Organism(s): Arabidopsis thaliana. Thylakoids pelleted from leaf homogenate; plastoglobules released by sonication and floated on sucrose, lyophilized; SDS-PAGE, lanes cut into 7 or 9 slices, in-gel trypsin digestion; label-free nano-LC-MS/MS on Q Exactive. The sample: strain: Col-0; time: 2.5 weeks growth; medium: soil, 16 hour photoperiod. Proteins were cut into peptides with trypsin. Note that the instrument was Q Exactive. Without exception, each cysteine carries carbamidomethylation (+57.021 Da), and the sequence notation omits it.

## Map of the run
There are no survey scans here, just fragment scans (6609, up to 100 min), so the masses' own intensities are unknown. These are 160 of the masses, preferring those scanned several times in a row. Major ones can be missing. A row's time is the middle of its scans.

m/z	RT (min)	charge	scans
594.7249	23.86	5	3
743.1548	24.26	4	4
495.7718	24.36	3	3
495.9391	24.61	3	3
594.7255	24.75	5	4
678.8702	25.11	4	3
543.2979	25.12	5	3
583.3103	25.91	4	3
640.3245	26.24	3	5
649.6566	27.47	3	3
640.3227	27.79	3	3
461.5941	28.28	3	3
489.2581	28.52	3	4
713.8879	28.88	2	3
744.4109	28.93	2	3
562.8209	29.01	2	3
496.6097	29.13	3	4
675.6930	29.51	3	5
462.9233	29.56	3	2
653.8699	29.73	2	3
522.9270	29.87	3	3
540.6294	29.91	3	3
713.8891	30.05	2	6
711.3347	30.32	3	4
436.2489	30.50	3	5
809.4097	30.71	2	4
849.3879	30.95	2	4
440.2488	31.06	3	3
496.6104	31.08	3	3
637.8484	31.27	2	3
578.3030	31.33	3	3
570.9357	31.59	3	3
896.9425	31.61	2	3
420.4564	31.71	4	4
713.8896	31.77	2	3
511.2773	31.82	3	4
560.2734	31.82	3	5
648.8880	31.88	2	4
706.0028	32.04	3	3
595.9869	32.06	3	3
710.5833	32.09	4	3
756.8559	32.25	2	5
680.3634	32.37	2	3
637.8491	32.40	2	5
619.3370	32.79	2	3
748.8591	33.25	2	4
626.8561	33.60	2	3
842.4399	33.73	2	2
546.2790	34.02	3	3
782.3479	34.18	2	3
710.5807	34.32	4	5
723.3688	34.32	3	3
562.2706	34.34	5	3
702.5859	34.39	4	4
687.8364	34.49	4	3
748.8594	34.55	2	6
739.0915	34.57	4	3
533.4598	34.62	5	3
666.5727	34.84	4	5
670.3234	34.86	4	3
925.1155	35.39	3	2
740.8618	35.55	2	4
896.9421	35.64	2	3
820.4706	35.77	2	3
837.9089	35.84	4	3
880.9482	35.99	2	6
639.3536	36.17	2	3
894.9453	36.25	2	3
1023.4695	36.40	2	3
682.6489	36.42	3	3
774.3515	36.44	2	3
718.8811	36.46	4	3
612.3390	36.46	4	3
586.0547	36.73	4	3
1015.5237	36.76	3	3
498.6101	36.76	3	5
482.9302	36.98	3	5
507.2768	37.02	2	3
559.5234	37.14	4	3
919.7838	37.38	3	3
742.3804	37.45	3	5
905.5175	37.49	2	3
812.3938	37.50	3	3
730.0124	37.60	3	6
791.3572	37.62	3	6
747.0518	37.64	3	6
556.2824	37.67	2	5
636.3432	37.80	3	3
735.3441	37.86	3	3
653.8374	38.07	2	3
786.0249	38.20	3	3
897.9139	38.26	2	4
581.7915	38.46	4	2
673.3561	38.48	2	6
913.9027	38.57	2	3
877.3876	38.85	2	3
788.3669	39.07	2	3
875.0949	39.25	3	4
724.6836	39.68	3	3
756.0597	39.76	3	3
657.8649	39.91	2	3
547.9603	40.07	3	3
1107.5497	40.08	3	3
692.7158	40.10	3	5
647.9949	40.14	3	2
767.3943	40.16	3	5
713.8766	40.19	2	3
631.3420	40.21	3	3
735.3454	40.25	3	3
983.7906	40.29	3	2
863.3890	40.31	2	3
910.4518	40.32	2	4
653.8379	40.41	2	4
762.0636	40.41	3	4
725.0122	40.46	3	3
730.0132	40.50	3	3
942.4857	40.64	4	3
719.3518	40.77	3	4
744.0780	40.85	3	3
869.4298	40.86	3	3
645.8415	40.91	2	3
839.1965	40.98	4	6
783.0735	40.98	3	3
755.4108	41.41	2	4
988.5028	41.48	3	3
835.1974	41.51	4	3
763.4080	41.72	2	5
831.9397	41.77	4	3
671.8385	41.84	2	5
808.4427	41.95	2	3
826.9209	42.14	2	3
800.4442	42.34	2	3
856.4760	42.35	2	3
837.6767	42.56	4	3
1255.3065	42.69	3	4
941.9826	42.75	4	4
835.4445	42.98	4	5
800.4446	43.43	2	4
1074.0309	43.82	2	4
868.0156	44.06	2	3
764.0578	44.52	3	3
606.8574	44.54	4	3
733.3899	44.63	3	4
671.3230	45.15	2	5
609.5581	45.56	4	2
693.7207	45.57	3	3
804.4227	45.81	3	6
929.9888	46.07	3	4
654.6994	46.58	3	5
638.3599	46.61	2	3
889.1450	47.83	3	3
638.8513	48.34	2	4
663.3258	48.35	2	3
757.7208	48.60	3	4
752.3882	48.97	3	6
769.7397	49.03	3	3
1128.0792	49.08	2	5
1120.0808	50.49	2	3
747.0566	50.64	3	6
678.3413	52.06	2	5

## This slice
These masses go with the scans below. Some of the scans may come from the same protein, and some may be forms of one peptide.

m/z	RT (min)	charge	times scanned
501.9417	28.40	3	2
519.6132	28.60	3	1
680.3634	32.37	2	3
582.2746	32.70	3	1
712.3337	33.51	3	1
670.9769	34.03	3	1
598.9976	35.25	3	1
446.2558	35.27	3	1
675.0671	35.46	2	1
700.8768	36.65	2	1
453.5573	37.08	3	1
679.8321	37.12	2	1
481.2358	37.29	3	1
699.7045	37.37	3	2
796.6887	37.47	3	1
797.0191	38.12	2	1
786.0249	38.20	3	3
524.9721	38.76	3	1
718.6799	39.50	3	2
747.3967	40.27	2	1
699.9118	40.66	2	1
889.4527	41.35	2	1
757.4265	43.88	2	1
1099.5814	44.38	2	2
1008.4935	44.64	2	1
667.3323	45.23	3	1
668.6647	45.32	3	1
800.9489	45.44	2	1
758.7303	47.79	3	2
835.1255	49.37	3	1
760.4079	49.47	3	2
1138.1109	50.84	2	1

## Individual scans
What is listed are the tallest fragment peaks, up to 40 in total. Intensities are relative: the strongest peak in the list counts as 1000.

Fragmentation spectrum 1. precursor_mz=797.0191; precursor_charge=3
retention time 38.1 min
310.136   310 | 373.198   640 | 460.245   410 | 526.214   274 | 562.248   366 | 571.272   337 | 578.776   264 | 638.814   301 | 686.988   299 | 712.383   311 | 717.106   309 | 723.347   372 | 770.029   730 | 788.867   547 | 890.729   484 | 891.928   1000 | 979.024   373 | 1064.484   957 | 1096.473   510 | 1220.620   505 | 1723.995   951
Best candidate: unassigned

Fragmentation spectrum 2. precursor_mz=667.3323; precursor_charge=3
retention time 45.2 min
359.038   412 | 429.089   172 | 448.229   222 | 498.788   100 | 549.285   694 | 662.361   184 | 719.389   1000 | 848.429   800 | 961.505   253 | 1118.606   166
Best candidate: GYITAQEEFLEGITWSR (0.90)
Assigned peaks: 448.229 (y3) | 549.285 (y4) | 662.361 (y5) | 719.389 (y6) | 848.429 (y7) | 961.505 (y8)

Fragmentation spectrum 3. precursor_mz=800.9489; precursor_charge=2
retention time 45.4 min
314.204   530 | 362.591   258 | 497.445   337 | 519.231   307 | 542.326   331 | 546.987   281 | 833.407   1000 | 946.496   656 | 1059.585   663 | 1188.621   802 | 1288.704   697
Best candidate: SLLVELIS[Formyl]AKTDQR (0.15) or SLLVELISAK[Formyl]TDQR (0.10) or SLLVELISAKT[Formyl]DQR (0.10)
The fragments leave the site open.
Assigned peaks (best match): 314.204 (b3) | 542.326 (b5) | 833.407 (y7) | 946.496 (y8) | 1059.585 (y9) | 1188.621 (y10)

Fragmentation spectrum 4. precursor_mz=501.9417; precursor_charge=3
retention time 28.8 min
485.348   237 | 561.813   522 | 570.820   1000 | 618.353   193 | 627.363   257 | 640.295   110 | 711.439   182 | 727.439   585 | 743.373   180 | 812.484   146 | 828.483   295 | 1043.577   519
Best candidate: SYLPSQTP[Oxidation]EPLKK (0.70)
Assigned peaks: 485.348 (y4) | 561.813 (y10-18(2+)) | 570.820 (y10(2+)) | 618.353 (y11-18(2+)) | 627.363 (y11(2+)) | 727.439 (y6) | 828.483 (y7) | 1043.577 (y9)

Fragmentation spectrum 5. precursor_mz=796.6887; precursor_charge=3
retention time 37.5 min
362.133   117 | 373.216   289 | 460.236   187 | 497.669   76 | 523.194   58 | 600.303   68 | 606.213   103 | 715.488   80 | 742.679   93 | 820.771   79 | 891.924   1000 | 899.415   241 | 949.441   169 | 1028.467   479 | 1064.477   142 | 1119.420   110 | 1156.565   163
Best candidate: M[Dioxidation]PTEDPTDEALKEFYESPEK (0.40)
Assigned peaks: 362.133 (b3) | 460.236 (y4) | 606.213 (b5) | 891.924 (y15(2+)) | 899.415 (y7) | 949.441 (y16(2+)) | 1028.467 (y8) | 1064.477 (y18(2+)) | 1119.420 (b10) | 1156.565 (y9)

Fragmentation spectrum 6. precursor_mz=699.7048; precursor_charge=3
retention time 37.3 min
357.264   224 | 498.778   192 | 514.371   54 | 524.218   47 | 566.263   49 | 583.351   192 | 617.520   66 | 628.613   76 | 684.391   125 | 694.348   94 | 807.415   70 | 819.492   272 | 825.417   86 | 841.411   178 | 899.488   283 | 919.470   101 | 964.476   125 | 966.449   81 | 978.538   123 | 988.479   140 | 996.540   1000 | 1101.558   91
Best candidate: IFFSDKSYLPSQTPEPLK (0.90)
Assigned peaks: 498.778 (y9(2+)) | 583.351 (y5) | 684.391 (y6) | 807.415 (b7-18) | 825.417 (b7) | 899.488 (y8) | 919.470 (b16(2+)) | 978.538 (y9-18) | 988.479 (b8) | 996.540 (y9) | 1101.558 (b9)

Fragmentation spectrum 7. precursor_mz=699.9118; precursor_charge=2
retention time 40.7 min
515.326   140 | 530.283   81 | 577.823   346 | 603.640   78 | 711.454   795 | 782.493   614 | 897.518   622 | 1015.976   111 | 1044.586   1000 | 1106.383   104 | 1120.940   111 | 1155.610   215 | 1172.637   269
Best candidate: ILQFDAPVLINR (0.99)
Assigned peaks: 515.326 (y4) | 577.823 (y10-18(2+)) | 711.454 (y6) | 782.493 (y7) | 897.518 (y8) | 1044.586 (y9) | 1155.610 (y10-17) | 1172.637 (y10)

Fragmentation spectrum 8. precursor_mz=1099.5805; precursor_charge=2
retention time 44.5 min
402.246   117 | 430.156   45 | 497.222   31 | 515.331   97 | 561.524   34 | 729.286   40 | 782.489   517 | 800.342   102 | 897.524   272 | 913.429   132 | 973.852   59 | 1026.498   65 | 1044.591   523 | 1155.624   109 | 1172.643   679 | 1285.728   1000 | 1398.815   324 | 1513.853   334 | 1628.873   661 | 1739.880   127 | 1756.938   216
Compared with scan 7, this peptide measures about 799.34 Da heavier. Recurring here: that scan's y4, y7, y8, y9 and y10.
Best candidate: ALGEAQDDILQFDAPVLINR (0.99)
Assigned peaks: 402.246 (y3) | 430.156 (internal AQDD) | 515.331 (y4) | 782.489 (y7) | 800.342 (b8) | 897.524 (y8) | 913.429 (b9) | 1026.498 (b10) | 1044.591 (y9) | 1155.624 (y10-17) | 1172.643 (y10) | 1285.728 (y11) | 1398.815 (y12) | 1513.853 (y13) | 1628.873 (y14) | 1739.880 (y15-17) | 1756.938 (y15)

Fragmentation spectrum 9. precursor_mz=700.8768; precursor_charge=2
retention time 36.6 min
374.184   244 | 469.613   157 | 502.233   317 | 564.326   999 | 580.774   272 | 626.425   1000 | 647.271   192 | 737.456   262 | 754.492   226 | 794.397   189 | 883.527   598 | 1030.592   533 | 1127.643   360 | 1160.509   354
Best candidate: TGDPFEQPVIIGK (0.90)
Assigned peaks: 502.233 (internal PFEQ) | 564.326 (y10(2+)) | 626.425 (y6) | 647.271 (b6) | 737.456 (y7-17) | 754.492 (y7) | 883.527 (y8) | 1030.592 (y9) | 1127.643 (y10)

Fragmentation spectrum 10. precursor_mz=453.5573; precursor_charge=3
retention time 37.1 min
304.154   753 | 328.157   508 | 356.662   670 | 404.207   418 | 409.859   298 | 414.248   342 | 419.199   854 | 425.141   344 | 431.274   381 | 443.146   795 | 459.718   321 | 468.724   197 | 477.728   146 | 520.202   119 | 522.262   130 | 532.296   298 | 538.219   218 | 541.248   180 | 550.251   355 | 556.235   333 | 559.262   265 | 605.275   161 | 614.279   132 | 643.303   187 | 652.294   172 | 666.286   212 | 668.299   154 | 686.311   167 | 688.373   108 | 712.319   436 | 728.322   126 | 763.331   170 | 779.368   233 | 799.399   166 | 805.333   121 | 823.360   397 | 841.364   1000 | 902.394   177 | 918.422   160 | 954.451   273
Best candidate: LQYLEGVIDER and an aluminium ion in place of three protons (+23.958 Da), position not fixed by the fragments (0.90)
Assigned peaks: 328.157 (y5(2+)) | 356.662 (y6(2+)) | 425.141 (y3-18) | 443.146 (y3) | 468.724 (y8-18(2+)) | 477.728 (y8(2+)) | 538.219 (y4-18) | 550.251 (y9-18(2+)) | 556.235 (y4) | 559.262 (y9(2+)) | 614.279 (y10-18(2+)) | 712.319 (y6) | 823.360 (y7-18) | 841.364 (y7) | 954.451 (y8)

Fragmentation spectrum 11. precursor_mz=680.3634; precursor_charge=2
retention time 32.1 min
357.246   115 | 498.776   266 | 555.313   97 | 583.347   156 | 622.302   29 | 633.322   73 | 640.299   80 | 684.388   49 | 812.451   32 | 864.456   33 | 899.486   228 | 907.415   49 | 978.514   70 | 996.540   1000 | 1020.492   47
Against scan 6, this peptide measures about 737.38 Da lighter. Shared peaks include that scan's y5, y6, y8, y9 and y9(2+).
Best candidate: SYLPSQTPEPLK (0.99)
Assigned peaks: 357.246 (y3) | 498.776 (y9(2+)) | 555.313 (y10(2+)) | 583.347 (y5) | 684.388 (y6) | 812.451 (y7) | 899.486 (y8) | 978.514 (y9-18) | 996.540 (y9)

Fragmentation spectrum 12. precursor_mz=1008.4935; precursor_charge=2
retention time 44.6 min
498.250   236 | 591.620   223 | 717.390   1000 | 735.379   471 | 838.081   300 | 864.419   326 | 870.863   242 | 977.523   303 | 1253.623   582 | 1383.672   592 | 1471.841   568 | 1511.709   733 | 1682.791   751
Best candidate: GYITAQEEFLEGITW[Oxidation]SR (0.35)
Assigned peaks: 735.379 (y6) | 864.419 (y7) | 977.523 (y8) | 1253.623 (y10) | 1682.791 (y14)

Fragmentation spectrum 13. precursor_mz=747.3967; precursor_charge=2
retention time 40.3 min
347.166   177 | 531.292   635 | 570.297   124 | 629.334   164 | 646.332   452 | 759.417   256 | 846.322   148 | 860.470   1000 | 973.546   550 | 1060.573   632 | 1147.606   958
Best candidate: unassigned

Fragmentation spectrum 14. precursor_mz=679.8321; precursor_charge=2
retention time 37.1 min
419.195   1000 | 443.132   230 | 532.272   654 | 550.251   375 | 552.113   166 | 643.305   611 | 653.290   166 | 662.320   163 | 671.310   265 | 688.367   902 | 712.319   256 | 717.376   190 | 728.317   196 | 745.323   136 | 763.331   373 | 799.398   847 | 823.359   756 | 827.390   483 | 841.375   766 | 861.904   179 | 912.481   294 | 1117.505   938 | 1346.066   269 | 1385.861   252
Best candidate: LQYLEGVIDER plus an aluminium ion in place of three protons (+23.958 Da), site not determined (0.90)
Assigned peaks: 419.195 (y3) | 532.272 (y4) | 550.251 (y9-18(2+)) | 643.305 (a5) | 653.290 (b5-18) | 671.310 (b5) | 688.367 (y6) | 728.317 (b6) | 799.398 (a7) | 823.359 (y7-18) | 827.390 (b7) | 841.375 (y7) | 1117.505 (y9)

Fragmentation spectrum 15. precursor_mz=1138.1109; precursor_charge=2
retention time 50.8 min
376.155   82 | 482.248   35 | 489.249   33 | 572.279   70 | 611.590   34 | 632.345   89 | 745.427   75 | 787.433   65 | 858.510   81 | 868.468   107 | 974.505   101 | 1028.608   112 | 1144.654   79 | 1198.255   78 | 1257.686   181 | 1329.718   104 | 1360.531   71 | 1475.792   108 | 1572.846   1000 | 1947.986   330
Best candidate: LTIPDYPFANDGLILWDAIK (0.90)
Assigned peaks: 632.345 (y5) | 745.427 (y6) | 858.510 (y7) | 868.468 (y15(2+)) | 974.505 (y17(2+)) | 1028.608 (y9) | 1257.686 (y11) | 1475.792 (y13) | 1572.846 (y14) | 1947.986 (y17)

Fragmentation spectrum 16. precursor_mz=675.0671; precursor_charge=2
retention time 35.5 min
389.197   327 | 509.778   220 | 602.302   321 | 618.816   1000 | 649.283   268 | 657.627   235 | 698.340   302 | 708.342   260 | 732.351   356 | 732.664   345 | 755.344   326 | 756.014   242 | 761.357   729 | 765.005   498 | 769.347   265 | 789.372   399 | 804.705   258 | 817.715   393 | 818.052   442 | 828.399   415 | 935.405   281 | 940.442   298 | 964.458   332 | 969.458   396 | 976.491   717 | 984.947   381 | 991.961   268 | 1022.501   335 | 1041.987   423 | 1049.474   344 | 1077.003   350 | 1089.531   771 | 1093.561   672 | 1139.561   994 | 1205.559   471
Best candidate: no reliable match

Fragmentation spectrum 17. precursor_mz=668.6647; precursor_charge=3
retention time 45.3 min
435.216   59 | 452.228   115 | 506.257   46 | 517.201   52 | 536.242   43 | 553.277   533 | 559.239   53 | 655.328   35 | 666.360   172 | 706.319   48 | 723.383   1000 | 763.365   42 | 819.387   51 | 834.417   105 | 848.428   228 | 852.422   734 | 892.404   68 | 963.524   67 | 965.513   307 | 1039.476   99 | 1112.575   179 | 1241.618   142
Relative to scan 2, the neutral mass is about 4.00 Da heavier. Shifted by that mass: scan 2's y3 to 452.228, y4 to 553.277, y5 to 666.360, y6 to 723.383, y7 to 852.422.
Best candidate: GYITAQEEFLEGITW[Trp->Kynurenin]SR (0.85)
Assigned peaks: 452.228 (y3) | 506.257 (b5) | 536.242 (y4-17) | 553.277 (y4) | 666.360 (y5) | 723.383 (y6) | 763.365 (b7) | 834.417 (y7-18) | 852.422 (y7) | 892.404 (b8) | 965.513 (y8) | 1039.476 (b9) | 1112.575 (y9) | 1241.618 (y10)

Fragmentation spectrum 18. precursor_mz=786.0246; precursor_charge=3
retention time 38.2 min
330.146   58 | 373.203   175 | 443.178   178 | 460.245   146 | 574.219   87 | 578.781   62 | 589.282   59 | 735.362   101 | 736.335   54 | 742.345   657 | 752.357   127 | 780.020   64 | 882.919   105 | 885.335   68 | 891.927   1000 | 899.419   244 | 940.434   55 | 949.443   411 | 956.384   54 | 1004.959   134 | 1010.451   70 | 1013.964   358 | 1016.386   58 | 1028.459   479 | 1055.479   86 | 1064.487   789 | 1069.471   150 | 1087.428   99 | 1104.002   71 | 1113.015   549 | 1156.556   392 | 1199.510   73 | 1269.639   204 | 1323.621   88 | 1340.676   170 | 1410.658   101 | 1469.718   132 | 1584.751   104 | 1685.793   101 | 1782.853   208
Best candidate: MPTEDPTDEALKEFYESPEK (0.99)
Assigned peaks: 330.146 (b3) | 443.178 (internal PTED) | 460.245 (y4) | 574.219 (b5) | 578.781 (y9(2+)) | 589.282 (y5) | 735.362 (y12(2+)) | 742.345 (y19(3+)) | 780.020 (prec-18(3+)) | 882.919 (y15-18(2+)) | 891.927 (y15(2+)) | 899.419 (y7) | 940.434 (y16-18(2+)) | 949.443 (y16(2+)) | 1004.959 (y17-18(2+)) | 1010.451 (y8-18) | 1013.964 (y17(2+)) | 1016.386 (b9) | 1028.459 (y8) | 1055.479 (y18-18(2+)) | 1064.487 (y18(2+)) | 1087.428 (b10) | 1104.002 (y19-18(2+)) | 1113.015 (y19(2+)) | 1156.556 (y9) | 1269.639 (y10) | 1340.676 (y11) | 1469.718 (y12) | 1584.751 (y13) | 1685.793 (y14) | 1782.853 (y15)

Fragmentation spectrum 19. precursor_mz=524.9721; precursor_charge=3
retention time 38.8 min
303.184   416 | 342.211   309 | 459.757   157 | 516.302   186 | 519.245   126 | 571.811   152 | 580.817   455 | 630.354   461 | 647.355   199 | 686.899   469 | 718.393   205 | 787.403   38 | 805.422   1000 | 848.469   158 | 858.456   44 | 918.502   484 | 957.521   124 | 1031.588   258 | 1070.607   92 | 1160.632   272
Best candidate: SLLVELISAKTDQR (0.99)
Assigned peaks: 303.184 (y2) | 459.757 (y8(2+)) | 516.302 (y9(2+)) | 519.245 (y4) | 571.811 (y10-18(2+)) | 580.817 (y10(2+)) | 630.354 (y11(2+)) | 647.355 (y5) | 686.899 (y12(2+)) | 718.393 (y6) | 787.403 (y7-18) | 805.422 (y7) | 918.502 (y8) | 1031.588 (y9) | 1160.632 (y10)

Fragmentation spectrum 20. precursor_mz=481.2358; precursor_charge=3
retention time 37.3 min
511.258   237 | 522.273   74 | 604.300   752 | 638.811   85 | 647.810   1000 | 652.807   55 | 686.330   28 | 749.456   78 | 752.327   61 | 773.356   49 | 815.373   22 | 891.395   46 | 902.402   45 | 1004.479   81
Best candidate: FSWLRDDEFAR (0.99)
Assigned peaks: 511.258 (y8(2+)) | 522.273 (y4) | 604.300 (y9(2+)) | 638.811 (y10-18(2+)) | 647.810 (y10(2+)) | 752.327 (y6) | 891.395 (y7-17) | 902.402 (b7-18) | 1004.479 (y8-17)

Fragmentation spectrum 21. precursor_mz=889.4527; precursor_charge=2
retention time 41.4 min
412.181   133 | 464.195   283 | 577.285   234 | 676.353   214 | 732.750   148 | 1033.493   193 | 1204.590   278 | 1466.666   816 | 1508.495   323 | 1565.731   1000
Best candidate: IVVGDNFDEIVLDDSK (0.90)
Assigned peaks: 464.195 (y4) | 577.285 (y5) | 676.353 (y6) | 1033.493 (y9) | 1466.666 (y13) | 1565.731 (y14)

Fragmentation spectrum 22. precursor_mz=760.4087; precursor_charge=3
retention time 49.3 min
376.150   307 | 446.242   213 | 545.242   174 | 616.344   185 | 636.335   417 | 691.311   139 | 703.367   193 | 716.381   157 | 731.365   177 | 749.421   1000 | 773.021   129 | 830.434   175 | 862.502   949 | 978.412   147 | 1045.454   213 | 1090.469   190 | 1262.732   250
Best candidate: LTIPDYPFANDGLILW[Trp->Kynurenin]DAIK (0.35)
Assigned peaks: 376.150 (internal PDY) | 636.335 (y5) | 691.311 (internal PDYPFA) | 703.367 (b6) | 749.421 (y6) | 862.502 (y7)

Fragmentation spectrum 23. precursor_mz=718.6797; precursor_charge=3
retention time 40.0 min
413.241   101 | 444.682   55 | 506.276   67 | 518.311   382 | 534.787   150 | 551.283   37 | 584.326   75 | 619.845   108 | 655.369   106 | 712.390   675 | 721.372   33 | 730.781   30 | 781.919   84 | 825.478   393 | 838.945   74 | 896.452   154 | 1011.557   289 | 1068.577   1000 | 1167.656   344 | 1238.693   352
Best candidate: no peptide assigned
A peptide near this m/z would explain some peaks: AGSMDNGDGIAVGWLGHPVFR [z=3] - 518.311 (y4) | 655.369 (y5) | 712.390 (y6) | 825.478 (y7) | 1011.557 (y8) | 1068.577 (y9)

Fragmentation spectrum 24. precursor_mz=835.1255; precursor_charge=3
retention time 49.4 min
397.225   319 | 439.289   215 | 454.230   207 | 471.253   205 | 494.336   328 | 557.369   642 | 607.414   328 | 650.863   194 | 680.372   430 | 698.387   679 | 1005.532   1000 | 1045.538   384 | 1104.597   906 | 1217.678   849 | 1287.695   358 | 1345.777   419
Best candidate: QTLAGLNPYSIQLVEEW[Trp->Kynurenin]PLISK (0.40)
Assigned peaks: 454.230 (b5-17) | 471.253 (b5) | 557.369 (y5) | 680.372 (b7-18) | 698.387 (b7) | 1005.532 (y8) | 1045.538 (b10) | 1104.597 (y9) | 1217.678 (y10)

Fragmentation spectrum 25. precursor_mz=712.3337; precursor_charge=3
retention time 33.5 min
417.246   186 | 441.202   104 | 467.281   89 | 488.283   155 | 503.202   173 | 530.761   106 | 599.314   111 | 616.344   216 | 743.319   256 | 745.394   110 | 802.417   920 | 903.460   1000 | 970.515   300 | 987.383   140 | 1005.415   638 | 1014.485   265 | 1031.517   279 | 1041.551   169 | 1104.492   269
Best candidate: FDHQNTFDVQTGEQALER (0.99)
Assigned peaks: 417.246 (y3) | 488.283 (y4) | 503.202 (b8(2+)) | 599.314 (y5-17) | 616.344 (y5) | 743.319 (b6) | 745.394 (y6) | 802.417 (y7) | 903.460 (y8) | 987.383 (b8-18) | 1005.415 (b8) | 1014.485 (y9-17) | 1031.517 (y9) | 1104.492 (b9)

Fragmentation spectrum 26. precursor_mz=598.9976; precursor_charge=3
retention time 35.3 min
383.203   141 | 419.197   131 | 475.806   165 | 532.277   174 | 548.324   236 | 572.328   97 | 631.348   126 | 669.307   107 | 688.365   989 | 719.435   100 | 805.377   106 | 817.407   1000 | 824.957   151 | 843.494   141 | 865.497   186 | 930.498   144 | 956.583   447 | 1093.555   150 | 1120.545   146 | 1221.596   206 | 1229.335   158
Best candidate: FKGKLQYLEGVIDER (0.99)
Assigned peaks: 532.277 (y4) | 631.348 (y5) | 688.365 (y6) | 817.407 (y7) | 865.497 (b7) | 930.498 (y8) | 1093.555 (y9) | 1221.596 (y10)

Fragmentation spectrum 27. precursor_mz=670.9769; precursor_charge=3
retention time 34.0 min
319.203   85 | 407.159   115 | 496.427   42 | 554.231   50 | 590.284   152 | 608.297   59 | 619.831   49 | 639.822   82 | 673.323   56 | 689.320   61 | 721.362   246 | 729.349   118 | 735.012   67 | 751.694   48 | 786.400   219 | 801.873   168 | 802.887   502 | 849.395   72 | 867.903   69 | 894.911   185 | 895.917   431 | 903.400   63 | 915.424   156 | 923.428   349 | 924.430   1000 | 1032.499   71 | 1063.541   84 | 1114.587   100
Best candidate: no peptide assigned

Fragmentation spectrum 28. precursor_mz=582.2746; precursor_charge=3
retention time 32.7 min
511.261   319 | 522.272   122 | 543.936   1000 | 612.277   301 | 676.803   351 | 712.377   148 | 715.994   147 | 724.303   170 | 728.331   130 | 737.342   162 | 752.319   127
Best candidate: DRFSW[Dioxidation]LRDDEFAR (0.35)
Assigned peaks: 511.261 (y8(2+)) | 522.272 (y4) | 612.277 (b9(2+)) | 676.803 (b10(2+)) | 724.303 (b5) | 728.331 (y11-18(2+)) | 737.342 (y11(2+)) | 752.319 (y6)

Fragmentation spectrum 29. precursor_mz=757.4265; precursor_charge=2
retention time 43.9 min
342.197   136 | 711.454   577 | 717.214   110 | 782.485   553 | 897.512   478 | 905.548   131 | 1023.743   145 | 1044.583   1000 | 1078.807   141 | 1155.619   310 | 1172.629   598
Compared with scan 7, the neutral mass is about 115.03 Da heavier. Shared peaks include that scan's y6, y7, y8, y9 and y10.
Best candidate: DILQFDAPVLINR (0.90)
Assigned peaks: 342.197 (b3) | 711.454 (y6) | 782.485 (y7) | 897.512 (y8) | 1044.583 (y9) | 1155.619 (y10-17) | 1172.629 (y10)

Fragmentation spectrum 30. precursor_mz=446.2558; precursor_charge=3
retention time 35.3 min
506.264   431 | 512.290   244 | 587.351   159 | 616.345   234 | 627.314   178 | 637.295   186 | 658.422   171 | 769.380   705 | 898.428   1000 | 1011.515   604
Best candidate: LLVLEAADHLDK (0.90)
Assigned peaks: 506.264 (y9(2+)) | 512.290 (y4) | 627.314 (y5) | 769.380 (y7) | 898.428 (y8) | 1011.515 (y9)

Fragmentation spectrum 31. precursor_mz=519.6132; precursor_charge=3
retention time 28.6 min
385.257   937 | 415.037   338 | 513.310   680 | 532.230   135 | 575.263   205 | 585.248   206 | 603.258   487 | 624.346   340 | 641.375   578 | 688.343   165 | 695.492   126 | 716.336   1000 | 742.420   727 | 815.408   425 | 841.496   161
Best candidate: SSGHYALVTQQPLR (0.90)
Assigned peaks: 385.257 (y3) | 513.310 (y4) | 585.248 (b6-18) | 603.258 (b6) | 624.346 (y5-17) | 641.375 (y5) | 688.343 (a7) | 716.336 (b7) | 742.420 (y6) | 815.408 (b8) | 841.496 (y7)

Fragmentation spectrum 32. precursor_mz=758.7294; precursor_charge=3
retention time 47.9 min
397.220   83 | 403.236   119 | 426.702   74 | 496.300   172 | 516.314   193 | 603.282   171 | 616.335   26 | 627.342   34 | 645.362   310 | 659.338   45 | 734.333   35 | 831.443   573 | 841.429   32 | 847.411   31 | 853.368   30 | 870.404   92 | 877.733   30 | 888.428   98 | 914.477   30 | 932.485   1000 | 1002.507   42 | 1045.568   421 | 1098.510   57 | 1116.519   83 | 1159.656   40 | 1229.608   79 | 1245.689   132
Best candidate: LDPAVYGDPTSLITWEIVER (0.90)
Assigned peaks: 403.236 (y3) | 516.314 (y4) | 603.282 (internal PAVYGD) | 627.342 (y5-18) | 645.362 (y5) | 659.338 (b6) | 831.443 (y6) | 914.477 (y7-18) | 932.485 (y7) | 1045.568 (y8) | 1098.510 (b11-18) | 1116.519 (b11) | 1229.608 (b12) | 1245.689 (y10)

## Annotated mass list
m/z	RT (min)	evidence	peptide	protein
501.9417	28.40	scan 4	SYLPSQTP[Oxidation]EPLKK (uncertain)	LOX2, if the peptide is right
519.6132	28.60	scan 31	SSGHYALVTQQPLR	rpoB
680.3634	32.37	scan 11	SYLPSQTPEPLK	LOX2
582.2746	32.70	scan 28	DRFSW[Dioxidation]LRDDEFAR (only a guess)	LOX2, if the peptide is right
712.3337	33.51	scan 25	FDHQNTFDVQTGEQALER	ABCG7
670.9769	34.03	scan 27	no label	-
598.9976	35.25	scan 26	FKGKLQYLEGVIDER	LOX2
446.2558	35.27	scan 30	LLVLEAADHLDK	IBR3
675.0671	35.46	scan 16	no label	-
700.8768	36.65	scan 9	TGDPFEQPVIIGK	rpoB
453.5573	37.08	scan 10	LQYLEGVIDER and an aluminium ion in place of three protons (+23.958 Da), position not fixed by the fragments	LOX2
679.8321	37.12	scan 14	LQYLEGVIDER with an aluminium ion in place of three protons (+23.958 Da); the site is not settled	LOX2
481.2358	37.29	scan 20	FSWLRDDEFAR	LOX2
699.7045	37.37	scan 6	IFFSDKSYLPSQTPEPLK	LOX2
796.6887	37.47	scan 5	M[Dioxidation]PTEDPTDEALKEFYESPEK (only a guess)	LOX2, if the peptide is right
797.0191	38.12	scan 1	no label	-
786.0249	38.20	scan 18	MPTEDPTDEALKEFYESPEK	LOX2
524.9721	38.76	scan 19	SLLVELISAKTDQR	LOX2
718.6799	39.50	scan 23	no label	-
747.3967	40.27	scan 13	no label	-
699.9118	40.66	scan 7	ILQFDAPVLINR	LOX2
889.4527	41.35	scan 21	IVVGDNFDEIVLDDSK	PDIL1-4
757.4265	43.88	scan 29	DILQFDAPVLINR	LOX2
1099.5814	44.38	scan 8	ALGEAQDDILQFDAPVLINR	LOX2
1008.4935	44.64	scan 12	GYITAQEEFLEGITW[Oxidation]SR (only a guess)	LOX2, if the peptide is right
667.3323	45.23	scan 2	GYITAQEEFLEGITWSR	LOX2
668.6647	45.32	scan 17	GYITAQEEFLEGITW[Trp->Kynurenin]SR	LOX2
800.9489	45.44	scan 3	SLLVELIS[Formyl]AKTDQR (only a guess)	LOX2, if the peptide is right
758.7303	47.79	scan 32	LDPAVYGDPTSLITWEIVER	LOX2
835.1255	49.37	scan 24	QTLAGLNPYSIQLVEEW[Trp->Kynurenin]PLISK (only a guess)	LOX2, if the peptide is right
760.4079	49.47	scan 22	LTIPDYPFANDGLILW[Trp->Kynurenin]DAIK (only a guess)	LOX2, if the peptide is right
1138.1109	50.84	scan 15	LTIPDYPFANDGLILWDAIK	LOX2

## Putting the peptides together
- Scans 2, 6, 7, 8, 10, 11, 14, 15, 17, 18, 19, 20, 26, 29 and 32: 13 peptides of Lipoxygenase 2, chloroplastic (LOX2, P38418). These scans cover residues 77-93, 105-118, 196-213, 370-389, 392-402, 425-444, 659-678, 771-790 and 843-857 of its 896 residues. Scans 3, 4, 5, 12, 22, 24 and 28 may belong here too.
- Scans 9 and 31: 2 peptides of DNA-directed RNA polymerase subunit beta (rpoB, P50546). These scans cover residues 934-946 and 964-977 of its 1072 residues.